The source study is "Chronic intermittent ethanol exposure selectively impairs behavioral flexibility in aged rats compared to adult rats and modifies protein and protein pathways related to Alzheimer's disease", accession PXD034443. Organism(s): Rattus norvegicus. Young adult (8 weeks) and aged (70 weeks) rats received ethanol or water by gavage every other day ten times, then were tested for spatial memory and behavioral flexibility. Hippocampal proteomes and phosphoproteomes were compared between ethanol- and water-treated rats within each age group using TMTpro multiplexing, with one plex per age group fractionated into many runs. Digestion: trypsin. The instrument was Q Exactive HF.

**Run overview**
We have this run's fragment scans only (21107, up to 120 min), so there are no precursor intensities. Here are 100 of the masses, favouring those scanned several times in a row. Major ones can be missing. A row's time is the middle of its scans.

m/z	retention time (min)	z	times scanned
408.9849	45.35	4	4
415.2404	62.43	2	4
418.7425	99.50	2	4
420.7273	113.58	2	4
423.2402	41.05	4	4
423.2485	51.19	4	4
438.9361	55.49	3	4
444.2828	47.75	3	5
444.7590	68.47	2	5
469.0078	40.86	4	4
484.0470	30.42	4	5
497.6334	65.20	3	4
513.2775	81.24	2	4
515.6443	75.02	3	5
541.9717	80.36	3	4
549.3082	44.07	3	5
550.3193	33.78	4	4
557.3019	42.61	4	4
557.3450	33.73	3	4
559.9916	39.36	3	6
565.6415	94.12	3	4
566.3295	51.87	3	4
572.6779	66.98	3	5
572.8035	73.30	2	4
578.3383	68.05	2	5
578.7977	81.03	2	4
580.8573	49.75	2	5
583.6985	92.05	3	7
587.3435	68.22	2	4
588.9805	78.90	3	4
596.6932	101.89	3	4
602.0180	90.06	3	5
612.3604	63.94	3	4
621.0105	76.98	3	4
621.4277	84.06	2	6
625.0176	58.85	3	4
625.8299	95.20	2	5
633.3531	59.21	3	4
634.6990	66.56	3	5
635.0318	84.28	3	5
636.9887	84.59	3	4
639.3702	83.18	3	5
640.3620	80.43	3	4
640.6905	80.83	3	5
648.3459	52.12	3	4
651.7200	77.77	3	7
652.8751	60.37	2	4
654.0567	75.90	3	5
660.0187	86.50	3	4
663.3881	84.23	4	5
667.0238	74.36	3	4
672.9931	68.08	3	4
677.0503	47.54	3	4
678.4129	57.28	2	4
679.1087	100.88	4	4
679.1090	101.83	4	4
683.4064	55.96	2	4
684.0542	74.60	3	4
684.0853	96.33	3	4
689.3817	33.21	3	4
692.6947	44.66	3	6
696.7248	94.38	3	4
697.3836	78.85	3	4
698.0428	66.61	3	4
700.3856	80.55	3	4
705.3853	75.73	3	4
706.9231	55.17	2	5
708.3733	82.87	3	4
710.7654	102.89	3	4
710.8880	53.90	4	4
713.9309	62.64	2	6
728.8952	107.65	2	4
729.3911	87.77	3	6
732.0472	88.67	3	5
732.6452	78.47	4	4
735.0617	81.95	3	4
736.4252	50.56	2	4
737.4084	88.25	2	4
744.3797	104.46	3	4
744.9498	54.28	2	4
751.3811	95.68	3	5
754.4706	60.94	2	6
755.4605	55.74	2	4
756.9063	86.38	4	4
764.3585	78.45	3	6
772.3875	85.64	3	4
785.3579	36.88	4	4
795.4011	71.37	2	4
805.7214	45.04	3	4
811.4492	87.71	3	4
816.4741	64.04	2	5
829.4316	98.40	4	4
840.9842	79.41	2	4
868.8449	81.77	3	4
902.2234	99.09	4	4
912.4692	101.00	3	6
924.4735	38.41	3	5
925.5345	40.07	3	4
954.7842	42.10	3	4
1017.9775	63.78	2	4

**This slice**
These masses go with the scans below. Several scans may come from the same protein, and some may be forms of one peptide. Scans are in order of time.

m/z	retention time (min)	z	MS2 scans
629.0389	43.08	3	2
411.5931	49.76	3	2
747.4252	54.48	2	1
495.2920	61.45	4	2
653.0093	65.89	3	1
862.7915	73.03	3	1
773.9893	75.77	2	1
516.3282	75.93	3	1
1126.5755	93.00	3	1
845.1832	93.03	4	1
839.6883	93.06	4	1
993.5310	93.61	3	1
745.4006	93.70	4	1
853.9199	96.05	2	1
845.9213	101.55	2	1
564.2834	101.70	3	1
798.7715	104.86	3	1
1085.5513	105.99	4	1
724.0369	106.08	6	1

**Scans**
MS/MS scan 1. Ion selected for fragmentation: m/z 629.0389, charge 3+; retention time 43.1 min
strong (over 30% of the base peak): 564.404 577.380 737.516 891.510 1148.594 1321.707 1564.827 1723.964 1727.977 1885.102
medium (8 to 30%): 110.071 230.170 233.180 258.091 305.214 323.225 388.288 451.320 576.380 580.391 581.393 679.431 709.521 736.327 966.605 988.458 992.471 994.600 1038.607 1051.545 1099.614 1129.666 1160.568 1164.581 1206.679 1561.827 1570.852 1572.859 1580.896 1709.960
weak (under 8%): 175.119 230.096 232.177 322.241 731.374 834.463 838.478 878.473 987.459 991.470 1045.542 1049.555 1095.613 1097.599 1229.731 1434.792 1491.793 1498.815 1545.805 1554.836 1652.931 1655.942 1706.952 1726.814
Assigned peaks:
m/z 451.320: y1 +K[TMTpro]
m/z 564.404: y2 +L
m/z 679.431: y3 +D
m/z 891.510: y5 +PD
m/z 1051.545: y6 +C[Carbamidomethyl]
m/z 1148.594: y7 +P
m/z 737.516: b1 +[TMTpro]-K[TMTpro]
m/z 994.600: b3 +PC[Carbamidomethyl]
m/z 1206.679: b5 +PD
m/z 1321.707: b6 +D
m/z 1434.792: b7 +L
m/z 709.521: a1
m/z 966.605: a3
m/z 1885.102: prec
m/z 305.214: whole tag
Likeliest peptide: [TMTpro]-K[TMTpro]PC[Carbamidomethyl]PDDLK[TMTpro] (near certain)

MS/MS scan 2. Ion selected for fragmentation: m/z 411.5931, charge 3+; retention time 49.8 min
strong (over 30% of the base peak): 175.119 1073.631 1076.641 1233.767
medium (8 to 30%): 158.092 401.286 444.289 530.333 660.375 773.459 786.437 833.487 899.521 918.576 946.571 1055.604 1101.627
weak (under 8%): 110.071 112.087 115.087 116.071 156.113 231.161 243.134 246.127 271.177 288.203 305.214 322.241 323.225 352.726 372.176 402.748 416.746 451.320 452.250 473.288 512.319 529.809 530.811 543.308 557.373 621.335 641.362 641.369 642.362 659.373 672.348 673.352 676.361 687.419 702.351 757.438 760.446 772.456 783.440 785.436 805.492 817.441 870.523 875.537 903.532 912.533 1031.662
Assigned peaks:
m/z 175.119: y1 +R
m/z 288.203: y2 +L
m/z 401.286: y3 +L
m/z 530.333: y4 +E
m/z 659.373: y5 +E
m/z 772.456: y6 +L
m/z 231.161: b1^2+ +[TMTpro]-R
m/z 416.746: b4^2+ +LEE
m/z 473.288: b5^2+ +L
m/z 158.092: y1-NH3
m/z 271.177: y2-NH3
m/z 512.319: y4-H2O
m/z 641.362: y5-H2O
m/z 557.373: b2-NH3
m/z 112.087: imm. R-NH3
m/z 305.214: whole tag
Likeliest peptide: [TMTpro]-RLEELLR (very likely); else [TMTpro]-RIEELLR (long shot)

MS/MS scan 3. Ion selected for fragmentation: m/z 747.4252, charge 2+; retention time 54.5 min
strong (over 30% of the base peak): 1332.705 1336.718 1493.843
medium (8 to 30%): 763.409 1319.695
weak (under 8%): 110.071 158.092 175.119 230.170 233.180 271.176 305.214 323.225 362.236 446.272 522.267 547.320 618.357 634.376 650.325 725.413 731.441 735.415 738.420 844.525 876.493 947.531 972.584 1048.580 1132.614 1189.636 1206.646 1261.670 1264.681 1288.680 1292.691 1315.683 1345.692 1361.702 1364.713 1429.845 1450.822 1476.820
Assigned peaks:
m/z 175.119: y1 +R
m/z 446.272: y4 +GTL
m/z 547.320: y5 +T
m/z 618.357: y6 +A
m/z 731.441: y7 +I
m/z 844.525: y8 +L
m/z 972.584: y9 +Q
m/z 1132.614: y10 +C[Carbamidomethyl]
m/z 362.236: b1 +[TMTpro]-G
m/z 522.267: b2 +C[Carbamidomethyl]
m/z 650.325: b3 +Q
m/z 763.409: b4 +L
m/z 876.493: b5 +I
m/z 947.531: b6 +A
m/z 1048.580: b7 +T
m/z 1206.646: b9 +GT
m/z 158.092: y1-NH3
m/z 271.176: y2-NH3
m/z 735.415: a4
m/z 738.420: prec-H2O^2+
m/z 1493.843: prec
m/z 305.214: whole tag
Likeliest peptide: [TMTpro]-GC[Carbamidomethyl]QLIATGTLR (near certain)

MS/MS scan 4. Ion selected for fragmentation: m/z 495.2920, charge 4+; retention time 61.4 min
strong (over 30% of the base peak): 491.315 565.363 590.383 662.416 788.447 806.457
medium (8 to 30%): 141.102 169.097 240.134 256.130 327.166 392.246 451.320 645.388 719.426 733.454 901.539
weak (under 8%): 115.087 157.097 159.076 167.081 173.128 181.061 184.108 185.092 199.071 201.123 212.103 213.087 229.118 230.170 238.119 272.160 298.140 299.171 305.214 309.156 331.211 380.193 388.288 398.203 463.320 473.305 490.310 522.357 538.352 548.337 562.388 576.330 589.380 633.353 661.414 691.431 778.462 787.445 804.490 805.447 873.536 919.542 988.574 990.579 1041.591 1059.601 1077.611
Assigned peaks:
m/z 451.320: y1 +K[TMTpro]
m/z 565.363: y2 +N
m/z 662.416: y3 +P
m/z 733.454: y4 +A
m/z 804.490: y5 +A
m/z 901.539: y6 +P
m/z 988.574: y7 +S
m/z 392.246: b1 +[TMTpro]-S
m/z 491.315: b2 +V
m/z 590.383: b3 +V
m/z 719.426: b4 +E
m/z 806.457: b5 +S
m/z 919.542: b6 +I
m/z 990.579: b7 +A
m/z 1077.611: b8 +S
m/z 548.337: y2-NH3
m/z 645.388: y3-NH3
m/z 473.305: b2-H2O
m/z 788.447: b5-H2O
m/z 463.320: a2
m/z 562.388: a3
m/z 691.431: a4
m/z 778.462: a5
m/z 141.102: internal PA-CO
m/z 157.097: internal SP-CO
m/z 159.076: internal AS
m/z 167.081: internal SP-H2O
m/z 169.097: internal PA
m/z 173.128: internal SI-CO
m/z 184.108: internal PN-CO
m/z 185.092: internal SP
m/z 201.123: internal SI
m/z 212.103: internal PN
m/z 229.118: internal VE
m/z 238.119: internal ASP-H2O
m/z 240.134: internal PAA
m/z 256.130: internal ASP
m/z 272.160: internal SIA
m/z 327.166: internal ASPA
m/z 305.214: whole tag
Likeliest peptide: [TMTpro]-SVVESIASPAAPNK[TMTpro] (near certain)

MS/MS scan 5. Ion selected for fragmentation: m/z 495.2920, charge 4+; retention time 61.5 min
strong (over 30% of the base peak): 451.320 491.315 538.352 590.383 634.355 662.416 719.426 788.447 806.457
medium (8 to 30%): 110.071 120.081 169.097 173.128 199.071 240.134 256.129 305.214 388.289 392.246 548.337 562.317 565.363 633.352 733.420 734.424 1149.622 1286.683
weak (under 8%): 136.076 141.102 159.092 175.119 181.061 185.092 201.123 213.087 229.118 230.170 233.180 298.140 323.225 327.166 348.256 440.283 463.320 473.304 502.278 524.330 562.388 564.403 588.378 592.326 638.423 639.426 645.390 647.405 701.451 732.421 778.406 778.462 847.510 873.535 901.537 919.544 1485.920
Same precursor as scan 4 and at about the same time. Recurring here: that scan's b3, b4, b5, b6, y1, y2, y3 and y6.
Assigned peaks:
m/z 451.320: y1 +K[TMTpro]
m/z 565.363: y2 +N
m/z 662.416: y3 +P
m/z 901.537: y6 +PAA
m/z 392.246: b1 +[TMTpro]-S
m/z 491.315: b2 +V
m/z 590.383: b3 +V
m/z 719.426: b4 +E
m/z 806.457: b5 +S
m/z 919.544: b6 +I
m/z 548.337: y2-NH3
m/z 645.390: y3-NH3
m/z 473.304: b2-H2O
m/z 788.447: b5-H2O
m/z 463.320: a2
m/z 562.388: a3
m/z 778.462: a5
m/z 141.102: internal PA-CO
m/z 169.097: internal PA
m/z 173.128: internal SI-CO
m/z 185.092: internal SP
m/z 201.123: internal SI
m/z 229.118: internal VE
m/z 240.134: internal PAA
m/z 256.129: internal ASP
m/z 327.166: internal ASPA
m/z 305.214: whole tag
Likeliest peptide: [TMTpro]-SVVESIASPAAPNK[TMTpro] (near certain)

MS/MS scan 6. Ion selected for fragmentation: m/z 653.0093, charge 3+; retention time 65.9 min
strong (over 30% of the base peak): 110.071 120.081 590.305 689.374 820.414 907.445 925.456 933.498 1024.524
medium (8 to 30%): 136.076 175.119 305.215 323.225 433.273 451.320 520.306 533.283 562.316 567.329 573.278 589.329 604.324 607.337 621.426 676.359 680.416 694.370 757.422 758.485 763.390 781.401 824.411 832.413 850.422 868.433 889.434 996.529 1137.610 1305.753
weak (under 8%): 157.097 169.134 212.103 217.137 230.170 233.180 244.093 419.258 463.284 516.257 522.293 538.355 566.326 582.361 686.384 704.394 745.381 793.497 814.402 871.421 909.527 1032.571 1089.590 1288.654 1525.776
Assigned peaks:
m/z 175.119: y1 +R
m/z 533.283: y4 +PNF
m/z 590.305: y5 +G
m/z 689.374: y6 +V
m/z 820.414: y7 +M
m/z 933.498: y8 +L
m/z 1032.571: y9 +V
m/z 1089.590: y10 +G
m/z 463.284: b2 +[TMTpro]-GT
m/z 520.306: b3 +G
m/z 607.337: b4 +S
m/z 694.370: b5 +S
m/z 781.401: b6 +S
m/z 868.433: b7 +S
m/z 925.456: b8 +G
m/z 1024.524: b9 +V
m/z 1137.610: b10 +L
m/z 516.257: y4-NH3
m/z 573.278: y5-NH3
m/z 589.329: b4-H2O
m/z 676.359: b5-H2O
m/z 763.390: b6-H2O
m/z 850.422: b7-H2O
m/z 907.445: b8-H2O
m/z 996.529: a9
m/z 157.097: internal GV
m/z 212.103: internal PN
m/z 120.081: imm. F
m/z 305.215: whole tag
Likeliest peptide: [TMTpro]-GTGSSSSGVLMVGPNFR (near certain)

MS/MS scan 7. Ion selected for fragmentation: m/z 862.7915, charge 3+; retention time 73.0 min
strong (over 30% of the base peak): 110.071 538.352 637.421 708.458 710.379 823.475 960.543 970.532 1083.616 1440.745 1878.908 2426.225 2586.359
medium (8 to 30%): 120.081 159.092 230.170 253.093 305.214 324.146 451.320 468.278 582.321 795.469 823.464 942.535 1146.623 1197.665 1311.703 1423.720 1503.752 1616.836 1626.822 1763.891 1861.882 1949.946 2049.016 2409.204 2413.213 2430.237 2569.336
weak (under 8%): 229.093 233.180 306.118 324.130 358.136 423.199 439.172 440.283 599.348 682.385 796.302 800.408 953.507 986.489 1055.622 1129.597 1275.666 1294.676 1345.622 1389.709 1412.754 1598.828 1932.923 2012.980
Assigned peaks:
m/z 451.320: y1 +K[TMTpro]
m/z 538.352: y2 +S
m/z 637.421: y3 +V
m/z 708.458: y4 +A
m/z 960.543: y6 +HD
m/z 1146.623: y7 +W
m/z 1275.666: y8 +E
m/z 1389.709: y9 +N
m/z 1503.752: y10 +N
m/z 1616.836: y11 +I
m/z 468.278: b1 +[TMTpro]-Y
m/z 582.321: b2 +N
m/z 710.379: b3 +Q
m/z 823.464: b4 +L
m/z 970.532: b5 +F
m/z 1083.616: b6 +I
m/z 1197.665: b7 +N
m/z 1311.703: b8 +N
m/z 1440.745: b9 +E
m/z 1626.822: b10 +W
m/z 1763.891: b11 +H
m/z 1878.908: b12 +D
m/z 1949.946: b13 +A
m/z 2049.016: b14 +V
m/z 942.535: y6-H2O
m/z 1129.597: y7-NH3
m/z 1598.828: y11-H2O
m/z 800.408: y11-NH3^2+
m/z 953.507: b5-NH3
m/z 1294.676: b8-NH3
m/z 1423.720: b9-NH3
m/z 1861.882: b12-NH3
m/z 1932.923: b13-NH3
m/z 440.283: a1
m/z 682.385: a3
m/z 795.469: a4
m/z 1055.622: a6
m/z 1412.754: a9
m/z 2586.359: prec
m/z 229.093: internal NN
m/z 253.093: internal HD
m/z 324.130: internal HDA
m/z 324.146: internal WH
m/z 358.136: internal NNE
m/z 423.199: internal HDAV
m/z 439.172: internal WHD
m/z 110.071: imm. H
m/z 120.081: imm. F
m/z 159.092: imm. W
m/z 305.214: whole tag
Likeliest peptide: [TMTpro]-YNQLFINNEWHDAVSK[TMTpro] (near certain)

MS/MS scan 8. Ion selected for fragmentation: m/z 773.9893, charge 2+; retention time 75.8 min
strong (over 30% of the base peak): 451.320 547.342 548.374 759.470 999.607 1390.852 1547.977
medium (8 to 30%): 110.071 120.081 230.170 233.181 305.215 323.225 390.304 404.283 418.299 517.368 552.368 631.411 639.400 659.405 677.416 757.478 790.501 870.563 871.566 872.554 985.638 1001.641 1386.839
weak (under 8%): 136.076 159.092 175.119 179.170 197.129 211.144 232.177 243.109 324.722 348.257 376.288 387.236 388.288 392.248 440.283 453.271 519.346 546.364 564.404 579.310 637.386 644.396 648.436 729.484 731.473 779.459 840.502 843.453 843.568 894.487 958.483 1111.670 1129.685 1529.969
Assigned peaks:
m/z 451.320: y1 +K[TMTpro]
m/z 548.374: y2 +P
m/z 677.416: y3 +E
m/z 790.501: y4 +L
m/z 1129.685: y7 +EPL
m/z 418.299: b1 +[TMTpro]-L
m/z 547.342: b2 +E
m/z 644.396: b3 +P
m/z 757.478: b4 +L
m/z 870.563: b5 +L
m/z 999.607: b6 +E
m/z 659.405: y3-H2O
m/z 1111.670: y7-H2O
m/z 390.304: a1
m/z 519.346: a2
m/z 729.484: a4
m/z 211.144: internal PL
m/z 453.271: internal EPLL
m/z 305.215: whole tag
Likeliest peptide: [TMTpro]-LEPLLEPK[TMTpro] (near certain)

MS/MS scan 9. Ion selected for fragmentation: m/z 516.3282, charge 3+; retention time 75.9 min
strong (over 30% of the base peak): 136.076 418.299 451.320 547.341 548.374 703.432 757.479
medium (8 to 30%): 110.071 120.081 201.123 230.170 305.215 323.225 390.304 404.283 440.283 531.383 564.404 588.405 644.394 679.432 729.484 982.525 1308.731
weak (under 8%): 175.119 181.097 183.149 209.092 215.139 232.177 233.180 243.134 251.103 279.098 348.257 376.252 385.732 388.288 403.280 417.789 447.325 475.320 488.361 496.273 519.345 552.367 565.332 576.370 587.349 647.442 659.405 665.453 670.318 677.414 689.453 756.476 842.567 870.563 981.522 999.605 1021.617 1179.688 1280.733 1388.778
Same neutral mass as scan 8, in a different charge state and at about the same time. Recurring here: scan 8's b2, b3, b4, b5, b6, y1, y2 and y3.
Assigned peaks:
m/z 451.320: y1 +K[TMTpro]
m/z 548.374: y2 +P
m/z 677.414: y3 +E
m/z 418.299: b1 +[TMTpro]-L
m/z 547.341: b2 +E
m/z 644.394: b3 +P
m/z 757.479: b4 +L
m/z 870.563: b5 +L
m/z 999.605: b6 +E
m/z 659.405: y3-H2O
m/z 390.304: a1
m/z 519.345: a2
m/z 729.484: a4
m/z 842.567: a5
m/z 215.139: internal LE-CO
m/z 243.134: internal LE
m/z 305.215: whole tag
Likeliest peptide: [TMTpro]-LEPLLEPK[TMTpro] (near certain)
Probable co-eluting peptide: [TMTpro]-ILGDYDIK[TMTpro]/3 at m/z 515.64, with b2 531.383, y2 564.404, b3 588.405, y3 679.432, b4 703.432, b6 981.522

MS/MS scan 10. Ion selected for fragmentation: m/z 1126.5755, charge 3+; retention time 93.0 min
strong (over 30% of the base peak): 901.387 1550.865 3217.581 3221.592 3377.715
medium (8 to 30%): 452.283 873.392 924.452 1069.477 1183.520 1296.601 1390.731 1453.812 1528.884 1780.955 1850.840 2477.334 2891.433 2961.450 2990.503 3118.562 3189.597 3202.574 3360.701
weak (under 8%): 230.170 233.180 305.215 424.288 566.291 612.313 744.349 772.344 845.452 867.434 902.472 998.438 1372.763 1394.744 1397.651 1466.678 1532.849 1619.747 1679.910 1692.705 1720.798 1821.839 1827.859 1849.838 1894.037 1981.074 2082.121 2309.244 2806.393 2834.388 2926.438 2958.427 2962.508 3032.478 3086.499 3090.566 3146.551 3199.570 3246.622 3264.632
Assigned peaks:
m/z 845.452: y9
m/z 902.472: y10 +G
m/z 1528.884: y13 +PPK[TMTpro]
m/z 1679.910: y14 +E[Cation:Na]
m/z 1780.955: y15 +T
m/z 1894.037: y16 +L
m/z 1981.074: y17 +S
m/z 2082.121: y18 +T
m/z 2309.244: y21 +GGL
m/z 2477.334: y23 +PA
m/z 2926.438: y26 +C[Carbamidomethyl]C[Carbamidomethyl]E
m/z 452.283: b1 +[TMTpro]-F
m/z 612.313: b2 +C[Carbamidomethyl]
m/z 772.344: b3 +C[Carbamidomethyl]
m/z 901.387: b4 +E
m/z 998.438: b5 +P
m/z 1069.477: b6 +A
m/z 1183.520: b8 +GG
m/z 1296.601: b9 +L
m/z 1397.651: b10 +T
m/z 1849.838: b14
m/z 2834.388: b21
m/z 2891.433: b22 +G
m/z 2990.503: b23 +V
m/z 3118.562: b24 +Q
m/z 3189.597: b25 +A
m/z 3246.622: b26 +G
m/z 1466.678: b11-H2O
m/z 424.288: a1
m/z 744.349: a3
m/z 873.392: a4
m/z 1821.839: a14
m/z 2962.508: a23
m/z 3090.566: a24
m/z 3377.715: prec
m/z 305.215: whole tag
m/z 1850.840: b14 M+1
Likeliest peptide: [TMTpro]-FC[Carbamidomethyl]C[Carbamidomethyl]EPAGGLTSLTEPPK[TMTpro]GPGFGVQAGL with a sodium ion in place of a proton (+21.982 Da) (unlocalised) (very likely)

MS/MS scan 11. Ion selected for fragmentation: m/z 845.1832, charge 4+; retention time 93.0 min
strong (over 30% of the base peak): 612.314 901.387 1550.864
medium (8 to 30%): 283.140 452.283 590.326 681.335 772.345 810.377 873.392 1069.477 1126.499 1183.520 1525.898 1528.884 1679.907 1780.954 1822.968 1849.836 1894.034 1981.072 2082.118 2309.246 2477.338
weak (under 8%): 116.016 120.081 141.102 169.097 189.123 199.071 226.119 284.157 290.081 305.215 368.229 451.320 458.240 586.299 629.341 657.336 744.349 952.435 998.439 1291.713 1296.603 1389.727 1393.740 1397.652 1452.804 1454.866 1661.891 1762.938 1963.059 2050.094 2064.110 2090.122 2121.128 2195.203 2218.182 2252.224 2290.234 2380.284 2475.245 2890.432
Same neutral mass as scan 10, in a different charge state and at about the same time. Recurring here: that scan's y13, y14, y15, y16, y17, y18, y21 and y23.
Assigned peaks:
m/z 189.123: y2 +GL
m/z 1528.884: y13
m/z 1679.907: y14 +E[Cation:Na]
m/z 1780.954: y15 +T
m/z 1894.034: y16 +L
m/z 1981.072: y17 +S
m/z 2082.118: y18 +T
m/z 2195.203: y19 +L
m/z 2252.224: y20 +G
m/z 2309.246: y21 +G
m/z 2380.284: y22 +A
m/z 2477.338: y23 +P
m/z 452.283: b1 +[TMTpro]-F
m/z 612.314: b2 +C[Carbamidomethyl]
m/z 772.345: b3 +C[Carbamidomethyl]
m/z 901.387: b4 +E
m/z 998.439: b5 +P
m/z 1069.477: b6 +A
m/z 1126.499: b7 +G
m/z 1183.520: b8 +G
m/z 1296.603: b9 +L
m/z 1397.652: b10 +T
m/z 1849.836: b14
m/z 1661.891: y14-H2O
m/z 1762.938: y15-H2O
m/z 1963.059: y17-H2O
m/z 2064.110: y18-H2O
m/z 744.349: a3
m/z 873.392: a4
m/z 141.102: internal PA-CO
m/z 169.097: internal PA
m/z 226.119: internal PAG
m/z 283.140: internal PAGG
m/z 290.081: internal C[Carbamidomethyl]E
m/z 458.240: internal PGFGV
m/z 586.299: internal PGFGVQ
m/z 120.081: imm. F
m/z 305.215: whole tag
Likeliest peptide: [TMTpro]-FC[Carbamidomethyl]C[Carbamidomethyl]EPAGGLTSLTEPPK[TMTpro]GPGFGVQAGL and a sodium ion in place of a proton (+21.982 Da), position not fixed by the fragments (very likely)

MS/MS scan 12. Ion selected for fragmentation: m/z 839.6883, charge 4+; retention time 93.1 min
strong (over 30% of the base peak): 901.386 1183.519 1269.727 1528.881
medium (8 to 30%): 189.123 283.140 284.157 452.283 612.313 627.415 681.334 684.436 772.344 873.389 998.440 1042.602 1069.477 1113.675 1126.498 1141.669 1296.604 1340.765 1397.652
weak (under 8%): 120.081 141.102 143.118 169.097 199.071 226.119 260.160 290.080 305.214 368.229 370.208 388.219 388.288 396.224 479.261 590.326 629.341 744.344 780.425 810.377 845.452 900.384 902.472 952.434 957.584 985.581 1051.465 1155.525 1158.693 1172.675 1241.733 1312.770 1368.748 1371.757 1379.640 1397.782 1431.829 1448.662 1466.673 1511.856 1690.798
Compared with scan 11, this peptide measures about 21.98 Da lighter. The peaks in common include that scan's b5, b6, b7, b8, b9, b10, y2 and y13.
Assigned peaks:
m/z 189.123: y2 +GL
m/z 260.160: y3 +A
m/z 388.219: y4 +Q
m/z 845.452: y9
m/z 902.472: y10 +G
m/z 1431.829: y12 +PK[TMTpro]
m/z 1528.881: y13 +P
m/z 452.283: b1 +[TMTpro]-F
m/z 612.313: b2 +C[Carbamidomethyl]
m/z 772.344: b3 +C[Carbamidomethyl]
m/z 901.386: b4 +E
m/z 998.440: b5 +P
m/z 1069.477: b6 +A
m/z 1126.498: b7 +G
m/z 1183.519: b8 +G
m/z 1296.604: b9 +L
m/z 1397.652: b10 +T
m/z 370.208: y4-H2O
m/z 1511.856: y13-NH3
m/z 1051.465: b6-H2O
m/z 1379.640: b10-H2O
m/z 1466.673: b11-H2O
m/z 744.344: a3
m/z 873.389: a4
m/z 1155.525: a8
m/z 141.102: internal PA-CO
m/z 169.097: internal PA
m/z 226.119: internal PAG
m/z 283.140: internal PAGG
m/z 290.080: internal C[Carbamidomethyl]E
m/z 396.224: internal PAGGL
m/z 627.415: internal PPK[TMTpro]
m/z 684.436: internal PPK[TMTpro]G
m/z 120.081: imm. F
m/z 305.214: whole tag
Likeliest peptide: [TMTpro]-FC[Carbamidomethyl]C[Carbamidomethyl]EPAGGLTSLTEPPK[TMTpro]GPGFGVQAGL (near certain)

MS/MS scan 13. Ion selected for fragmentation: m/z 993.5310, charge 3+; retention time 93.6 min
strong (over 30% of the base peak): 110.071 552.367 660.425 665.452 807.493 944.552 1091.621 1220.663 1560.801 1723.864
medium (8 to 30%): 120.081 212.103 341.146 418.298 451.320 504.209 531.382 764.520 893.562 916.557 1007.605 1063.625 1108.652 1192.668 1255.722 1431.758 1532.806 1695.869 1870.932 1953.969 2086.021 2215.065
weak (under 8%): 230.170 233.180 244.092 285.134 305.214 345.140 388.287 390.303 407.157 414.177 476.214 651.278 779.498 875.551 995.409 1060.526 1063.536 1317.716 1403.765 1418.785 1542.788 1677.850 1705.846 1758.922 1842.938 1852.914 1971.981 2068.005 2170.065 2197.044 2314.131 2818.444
Assigned peaks:
m/z 451.320: y1 +K[TMTpro]
m/z 552.367: y2 +T
m/z 665.452: y3 +L
m/z 764.520: y4 +V
m/z 893.562: y5 +E
m/z 1007.605: y6 +N
m/z 1108.652: y7 +T
m/z 1255.722: y8 +F
m/z 1418.785: y9 +Y
m/z 1758.922: y12 +PNE
m/z 418.298: b1 +[TMTpro]-I
m/z 531.382: b2 +L
m/z 660.425: b3 +E
m/z 807.493: b4 +F
m/z 944.552: b5 +H
m/z 1091.621: b6 +F
m/z 1220.663: b7 +E
m/z 1317.716: b8 +P
m/z 1431.758: b9 +N
m/z 1560.801: b10 +E
m/z 1723.864: b11 +Y
m/z 1870.932: b12 +F
m/z 1971.981: b13 +T
m/z 2086.021: b14 +N
m/z 2215.065: b15 +E
m/z 2314.131: b16 +V
m/z 875.551: y5-H2O
m/z 1542.788: b10-H2O
m/z 1705.846: b11-H2O
m/z 1852.914: b12-H2O
m/z 1953.969: b13-H2O
m/z 2068.005: b14-H2O
m/z 2197.044: b15-H2O
m/z 390.303: a1
m/z 779.498: a4
m/z 916.557: a5
m/z 1063.625: a6
m/z 1192.668: a7
m/z 1403.765: a9
m/z 1532.806: a10
m/z 1695.869: a11
m/z 1842.938: a12
m/z 212.103: internal PN
m/z 244.092: internal NE
m/z 285.134: internal FH
m/z 341.146: internal EPN
m/z 345.140: internal TNE
m/z 407.157: internal NEY
m/z 414.177: internal EFH
m/z 504.209: internal PNEY
m/z 651.278: internal PNEYF
m/z 110.071: imm. H
m/z 120.081: imm. F
m/z 305.214: whole tag
Likeliest peptide: [TMTpro]-ILEFHFEPNEYFTNEVLTK[TMTpro] (near certain)

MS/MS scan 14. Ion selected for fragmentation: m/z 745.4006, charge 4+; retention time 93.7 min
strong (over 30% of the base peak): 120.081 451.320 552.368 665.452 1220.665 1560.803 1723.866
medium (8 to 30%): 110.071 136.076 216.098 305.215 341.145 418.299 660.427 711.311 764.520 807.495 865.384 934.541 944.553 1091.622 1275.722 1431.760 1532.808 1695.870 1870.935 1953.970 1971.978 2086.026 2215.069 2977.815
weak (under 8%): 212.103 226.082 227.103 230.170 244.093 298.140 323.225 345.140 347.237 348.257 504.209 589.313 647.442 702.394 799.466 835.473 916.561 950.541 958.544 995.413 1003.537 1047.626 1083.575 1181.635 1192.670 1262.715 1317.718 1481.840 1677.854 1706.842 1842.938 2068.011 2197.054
Same neutral mass as scan 13, at another charge and at about the same time. The peaks in common include that scan's b12, b13, b14, b15, y1, y2, y3 and y4.
Assigned peaks:
m/z 451.320: y1 +K[TMTpro]
m/z 552.368: y2 +T
m/z 665.452: y3 +L
m/z 764.520: y4 +V
m/z 418.299: b1 +[TMTpro]-I
m/z 660.427: b3 +LE
m/z 807.495: b4 +F
m/z 944.553: b5 +H
m/z 1091.622: b6 +F
m/z 1220.665: b7 +E
m/z 1317.718: b8 +P
m/z 1431.760: b9 +N
m/z 1560.803: b10 +E
m/z 1723.866: b11 +Y
m/z 1870.935: b12 +F
m/z 1971.978: b13 +T
m/z 2086.026: b14 +N
m/z 2215.069: b15 +E
m/z 647.442: y3-H2O
m/z 1706.842: b11-NH3
m/z 1953.970: b13-H2O
m/z 2068.011: b14-H2O
m/z 2197.054: b15-H2O
m/z 916.561: a5
m/z 1192.670: a7
m/z 1532.808: a10
m/z 1695.870: a11
m/z 1842.938: a12
m/z 212.103: internal PN
m/z 216.098: internal TN
m/z 226.082: internal NE-H2O
m/z 227.103: internal EP
m/z 244.093: internal NE
m/z 341.145: internal EPN
m/z 345.140: internal TNE
m/z 504.209: internal PNEY
m/z 110.071: imm. H
m/z 120.081: imm. F
m/z 136.076: imm. Y
m/z 305.215: whole tag
Likeliest peptide: [TMTpro]-ILEFHFEPNEYFTNEVLTK[TMTpro] (near certain)

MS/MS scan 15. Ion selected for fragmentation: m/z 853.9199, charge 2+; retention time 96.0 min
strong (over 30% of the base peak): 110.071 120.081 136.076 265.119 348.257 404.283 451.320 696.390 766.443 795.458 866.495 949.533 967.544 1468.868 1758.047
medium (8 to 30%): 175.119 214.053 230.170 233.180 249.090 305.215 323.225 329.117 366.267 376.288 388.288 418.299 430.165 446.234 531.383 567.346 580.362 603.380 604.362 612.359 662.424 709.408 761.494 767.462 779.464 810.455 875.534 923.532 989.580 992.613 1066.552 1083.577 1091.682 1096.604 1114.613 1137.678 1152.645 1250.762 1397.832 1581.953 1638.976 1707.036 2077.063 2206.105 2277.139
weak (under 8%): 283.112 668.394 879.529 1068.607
Assigned peaks:
m/z 329.117: y2 +M[Oxidation]Y
m/z 430.165: y3 +T
m/z 404.283: b1 +[TMTpro]-V
m/z 567.346: b2 +Y
m/z 696.390: b3 +E
m/z 795.458: b4 +V
m/z 866.495: b5 +A
m/z 967.544: b6 +T
m/z 1114.613: b7 +F
m/z 265.119: y2-CH4SO
m/z 949.533: b6-H2O
m/z 1096.604: b7-H2O
m/z 376.288: a1
m/z 668.394: a3
m/z 767.462: a4
m/z 249.090: internal TM[Oxidation]
m/z 120.081: imm. F
m/z 136.076: imm. Y
m/z 305.215: whole tag
Likeliest peptide: [TMTpro]-VYEVATFYTM[Oxidation]Y (near certain)

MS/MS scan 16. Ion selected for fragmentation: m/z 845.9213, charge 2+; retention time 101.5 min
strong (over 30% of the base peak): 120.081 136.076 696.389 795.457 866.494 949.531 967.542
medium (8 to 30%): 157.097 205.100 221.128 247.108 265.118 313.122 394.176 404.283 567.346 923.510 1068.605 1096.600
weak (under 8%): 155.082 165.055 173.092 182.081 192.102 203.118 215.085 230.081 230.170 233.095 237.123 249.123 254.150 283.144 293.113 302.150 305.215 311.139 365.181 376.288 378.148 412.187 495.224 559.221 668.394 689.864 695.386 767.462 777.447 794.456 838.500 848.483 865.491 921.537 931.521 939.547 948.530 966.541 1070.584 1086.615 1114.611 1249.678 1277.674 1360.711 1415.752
Relative to scan 15, this peptide measures about 16.00 Da lighter. Recurring here: scan 15's b1, b2, b3, b4, b5, b6 and b7. Shifted by that mass: that scan's y2 to 313.122.
Assigned peaks:
m/z 182.081: y1 +Y
m/z 313.122: y2 +M
m/z 404.283: b1 +[TMTpro]-V
m/z 567.346: b2 +Y
m/z 696.389: b3 +E
m/z 795.457: b4 +V
m/z 866.494: b5 +A
m/z 967.542: b6 +T
m/z 1114.611: b7 +F
m/z 1277.674: b8 +Y
m/z 559.221: y4-H2O
m/z 777.447: b4-H2O
m/z 848.483: b5-H2O
m/z 949.531: b6-H2O
m/z 1096.600: b7-H2O
m/z 1360.711: b9-H2O
m/z 376.288: a1
m/z 668.394: a3
m/z 767.462: a4
m/z 838.500: a5
m/z 939.547: a6
m/z 1086.615: a7
m/z 1249.678: a8
m/z 155.082: internal AT-H2O
m/z 173.092: internal AT
m/z 205.100: internal TM-CO
m/z 215.085: internal TM-H2O
m/z 221.128: internal TF-CO
m/z 233.095: internal TM
m/z 237.123: internal YT-CO
m/z 247.108: internal YT-H2O
m/z 249.123: internal TF
m/z 265.118: internal YT
m/z 283.144: internal FY-CO
m/z 293.113: internal YE
m/z 311.139: internal FY
m/z 394.176: internal TFY-H2O
m/z 412.187: internal TFY
m/z 120.081: imm. F
m/z 136.076: imm. Y
m/z 305.215: whole tag
Likeliest peptide: [TMTpro]-VYEVATFYTMY (near certain)

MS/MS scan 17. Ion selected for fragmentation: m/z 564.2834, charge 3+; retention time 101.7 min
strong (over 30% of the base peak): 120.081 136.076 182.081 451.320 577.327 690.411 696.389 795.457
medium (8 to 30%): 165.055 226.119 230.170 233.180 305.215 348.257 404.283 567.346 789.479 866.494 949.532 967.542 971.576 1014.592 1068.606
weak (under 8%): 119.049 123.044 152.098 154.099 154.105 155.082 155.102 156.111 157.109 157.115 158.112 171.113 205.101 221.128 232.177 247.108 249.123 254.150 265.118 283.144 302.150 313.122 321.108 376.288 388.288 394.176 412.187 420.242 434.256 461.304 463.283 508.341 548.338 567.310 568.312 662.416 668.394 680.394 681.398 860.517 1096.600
Same neutral mass as scan 16, in a different charge state and at about the same time. The peaks in common include that scan's b1, b2, b3, b4, b5, b6, y1 and y2.
Assigned peaks:
m/z 182.081: y1 +Y
m/z 313.122: y2 +M
m/z 404.283: b1 +[TMTpro]-V
m/z 567.346: b2 +Y
m/z 696.389: b3 +E
m/z 795.457: b4 +V
m/z 866.494: b5 +A
m/z 967.542: b6 +T
m/z 949.532: b6-H2O
m/z 1096.600: b7-H2O
m/z 376.288: a1
m/z 668.394: a3
m/z 171.113: internal VA
m/z 221.128: internal TF-CO
m/z 247.108: internal YT-H2O
m/z 249.123: internal TF
m/z 265.118: internal YT
m/z 394.176: internal TFY-H2O
m/z 412.187: internal TFY
m/z 120.081: imm. F
m/z 136.076: imm. Y
m/z 305.215: whole tag
Likeliest peptide: [TMTpro]-VYEVATFYTMY (near certain)

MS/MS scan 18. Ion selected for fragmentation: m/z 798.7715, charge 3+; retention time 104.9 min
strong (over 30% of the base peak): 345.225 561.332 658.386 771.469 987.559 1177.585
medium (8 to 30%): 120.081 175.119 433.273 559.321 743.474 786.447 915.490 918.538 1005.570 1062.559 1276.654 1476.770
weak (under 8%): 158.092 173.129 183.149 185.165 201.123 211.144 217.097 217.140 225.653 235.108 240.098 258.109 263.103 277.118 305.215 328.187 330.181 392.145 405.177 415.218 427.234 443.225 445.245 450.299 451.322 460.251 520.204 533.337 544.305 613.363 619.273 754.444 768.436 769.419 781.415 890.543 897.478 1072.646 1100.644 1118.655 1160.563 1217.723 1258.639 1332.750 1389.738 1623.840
Assigned peaks:
m/z 175.119: y1 +R
m/z 345.225: y3 +GI
m/z 460.251: y4 +D
m/z 559.321: y5 +V
m/z 786.447: y7 +QV
m/z 915.490: y8 +E
m/z 1062.559: y9 +F
m/z 1177.585: y10 +D
m/z 1276.654: y11 +V
m/z 1389.738: y12 +L
m/z 1476.770: y13 +S
m/z 1623.840: y14 +F
m/z 433.273: b1 +[TMTpro]-Q
m/z 561.332: b2 +Q
m/z 658.386: b3 +P
m/z 771.469: b4 +L
m/z 918.538: b5 +F
m/z 1005.570: b6 +S
m/z 1118.655: b7 +L
m/z 1217.723: b8 +V
m/z 1332.750: b9 +D
m/z 158.092: y1-NH3
m/z 443.225: y4-NH3
m/z 768.436: y7-H2O
m/z 769.419: y7-NH3
m/z 897.478: y8-H2O
m/z 1160.563: y10-NH3
m/z 1258.639: y11-H2O
m/z 544.305: b2-NH3
m/z 754.444: b4-NH3
m/z 987.559: b6-H2O
m/z 1100.644: b7-H2O
m/z 533.337: a2
m/z 743.474: a4
m/z 890.543: a5
m/z 173.129: internal SL-CO
m/z 183.149: internal PL-CO
m/z 201.123: internal SL
m/z 211.144: internal PL
m/z 217.097: internal FS-H2O
m/z 235.108: internal FS
m/z 240.098: internal EQ-H2O
m/z 258.109: internal EQ
m/z 263.103: internal DF
m/z 277.118: internal FE
m/z 328.187: internal LVD
m/z 392.145: internal DFE
m/z 405.177: internal FEQ
m/z 415.218: internal SLVD
m/z 445.245: internal PLFS
m/z 520.204: internal DFEQ
m/z 120.081: imm. F
m/z 305.215: whole tag
Likeliest peptide: [TMTpro]-QQPLFSLVDFEQVVDGIR (near certain)

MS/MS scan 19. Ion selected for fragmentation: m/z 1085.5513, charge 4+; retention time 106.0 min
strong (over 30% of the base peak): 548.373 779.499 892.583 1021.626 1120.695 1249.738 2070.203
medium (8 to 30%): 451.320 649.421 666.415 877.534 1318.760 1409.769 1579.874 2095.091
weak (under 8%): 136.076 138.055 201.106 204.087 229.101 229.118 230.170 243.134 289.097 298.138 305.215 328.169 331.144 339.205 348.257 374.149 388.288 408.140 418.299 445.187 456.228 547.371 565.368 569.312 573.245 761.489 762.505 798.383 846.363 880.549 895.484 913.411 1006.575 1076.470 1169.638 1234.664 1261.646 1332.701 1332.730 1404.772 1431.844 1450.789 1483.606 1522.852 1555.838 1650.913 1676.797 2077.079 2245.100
Assigned peaks:
m/z 451.320: y1 +K[TMTpro]
m/z 548.373: y2 +P
m/z 649.421: y3 +T
m/z 762.505: y4 +L
m/z 877.534: y5 +D
m/z 1006.575: y6 +E
m/z 1169.638: y7 +Y
m/z 1332.701: y8 +Y
m/z 1676.797: y11 +NDD
m/z 2245.100: y16
m/z 418.299: b1 +[TMTpro]-L
m/z 565.368: b2 +F
m/z 666.415: b3 +T
m/z 779.499: b4 +L
m/z 892.583: b5 +I
m/z 1021.626: b6 +E
m/z 1120.695: b7 +V
m/z 1249.738: b8 +E
m/z 1409.769: b9 +C[Carbamidomethyl]
m/z 1522.852: b10 +L
m/z 1579.874: b11 +G
m/z 1650.913: b12 +A
m/z 2095.091: b16
m/z 761.489: b4-H2O
m/z 2077.079: b16-H2O
m/z 201.106: internal PM-CO
m/z 229.101: internal PM
m/z 229.118: internal EV
m/z 243.134: internal IE
m/z 289.097: internal GAC[Carbamidomethyl]
m/z 328.169: internal PMV
m/z 331.144: internal C[Carbamidomethyl]LG
m/z 374.149: internal C[Carbamidomethyl]VN
m/z 408.140: internal YED
m/z 445.187: internal AC[Carbamidomethyl]VN
m/z 456.228: internal PMVQ
m/z 569.312: internal PMVQI
m/z 136.076: imm. Y
m/z 305.215: whole tag
Likeliest peptide: [TMTpro]-LFTLIEVEC[Carbamidomethyl]LGAC[Carbamidomethyl]VNAPMVQINDDYYEDLTPK[TMTpro] (near certain)

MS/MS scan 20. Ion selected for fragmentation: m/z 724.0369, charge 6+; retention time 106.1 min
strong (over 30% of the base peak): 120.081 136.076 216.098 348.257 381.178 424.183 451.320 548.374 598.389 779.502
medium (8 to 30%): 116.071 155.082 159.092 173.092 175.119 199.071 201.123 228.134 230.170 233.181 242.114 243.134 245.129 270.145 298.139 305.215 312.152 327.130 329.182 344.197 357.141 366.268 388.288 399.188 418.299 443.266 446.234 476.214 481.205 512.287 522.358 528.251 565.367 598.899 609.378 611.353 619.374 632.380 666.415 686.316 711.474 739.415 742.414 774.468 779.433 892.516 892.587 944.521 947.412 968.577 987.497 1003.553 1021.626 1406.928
The same neutral mass as scan 19, in a different charge state and at about the same time. The peaks in common include scan 19's b1, b2, b3, b4, b5, b6, y1 and y2.
Assigned peaks:
m/z 451.320: y1 +K[TMTpro]
m/z 548.374: y2 +P
m/z 418.299: b1 +[TMTpro]-L
m/z 565.367: b2 +F
m/z 666.415: b3 +T
m/z 779.502: b4 +L
m/z 892.587: b5 +I
m/z 1021.626: b6 +E
m/z 120.081: imm. F
m/z 136.076: imm. Y
m/z 305.215: whole tag
Likeliest peptide: [TMTpro]-LFTLIEVEC[Carbamidomethyl]LGAC[Carbamidomethyl]VNAPMVQINDDYYEDLTPK[TMTpro] (very likely)

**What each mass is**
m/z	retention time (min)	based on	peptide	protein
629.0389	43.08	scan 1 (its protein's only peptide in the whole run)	[TMTpro]-K[TMTpro]PC[Carbamidomethyl]PDDLK[TMTpro]	Il6st (rests on one peptide)
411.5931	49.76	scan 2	[TMTpro]-RLEELLR	Mtrex
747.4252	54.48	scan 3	[TMTpro]-GC[Carbamidomethyl]QLIATGTLR	Cdc42bpb
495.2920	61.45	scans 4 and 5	[TMTpro]-SVVESIASPAAPNK[TMTpro]	Pak3
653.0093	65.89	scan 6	[TMTpro]-GTGSSSSGVLMVGPNFR	Csnk1g3
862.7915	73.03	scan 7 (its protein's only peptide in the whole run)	[TMTpro]-YNQLFINNEWHDAVSK[TMTpro]	Aldh1b1 (rests on one peptide)
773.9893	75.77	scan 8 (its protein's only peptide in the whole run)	[TMTpro]-LEPLLEPK[TMTpro]	Pitpnm3 (rests on one peptide)
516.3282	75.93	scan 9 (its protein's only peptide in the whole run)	[TMTpro]-LEPLLEPK[TMTpro]	Pitpnm3 (rests on one peptide)
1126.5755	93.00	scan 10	[TMTpro]-FC[Carbamidomethyl]C[Carbamidomethyl]EPAGGLTSLTEPPK[TMTpro]GPGFGVQAGL with a sodium ion in place of a proton (+21.982 Da); the site is not settled	Ndufv2
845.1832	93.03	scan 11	[TMTpro]-FC[Carbamidomethyl]C[Carbamidomethyl]EPAGGLTSLTEPPK[TMTpro]GPGFGVQAGL and a sodium ion in place of a proton (+21.982 Da), position not fixed by the fragments	Ndufv2
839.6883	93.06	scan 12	[TMTpro]-FC[Carbamidomethyl]C[Carbamidomethyl]EPAGGLTSLTEPPK[TMTpro]GPGFGVQAGL	Ndufv2
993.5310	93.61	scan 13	[TMTpro]-ILEFHFEPNEYFTNEVLTK[TMTpro]	Nap1l1
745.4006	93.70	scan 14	[TMTpro]-ILEFHFEPNEYFTNEVLTK[TMTpro]	Nap1l1
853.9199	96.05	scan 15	[TMTpro]-VYEVATFYTM[Oxidation]Y	Ndufv2
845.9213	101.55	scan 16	[TMTpro]-VYEVATFYTMY	Ndufv2
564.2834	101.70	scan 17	[TMTpro]-VYEVATFYTMY	Ndufv2
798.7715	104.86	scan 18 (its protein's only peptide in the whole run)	[TMTpro]-QQPLFSLVDFEQVVDGIR	Tubgcp4 (rests on one peptide)
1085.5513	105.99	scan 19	[TMTpro]-LFTLIEVEC[Carbamidomethyl]LGAC[Carbamidomethyl]VNAPMVQINDDYYEDLTPK[TMTpro]	Ndufv2
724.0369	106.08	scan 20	[TMTpro]-LFTLIEVEC[Carbamidomethyl]LGAC[Carbamidomethyl]VNAPMVQINDDYYEDLTPK[TMTpro]	Ndufv2

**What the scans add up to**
- Scans 10, 11, 12, 15, 16, 17, 19 and 20: 3 peptides of NADH dehydrogenase [ubiquinone] flavoprotein 2, mitochondrial (Ndufv2, P19234). These scans cover residues 111-121, 167-198 and 222-248 of its 248 residues.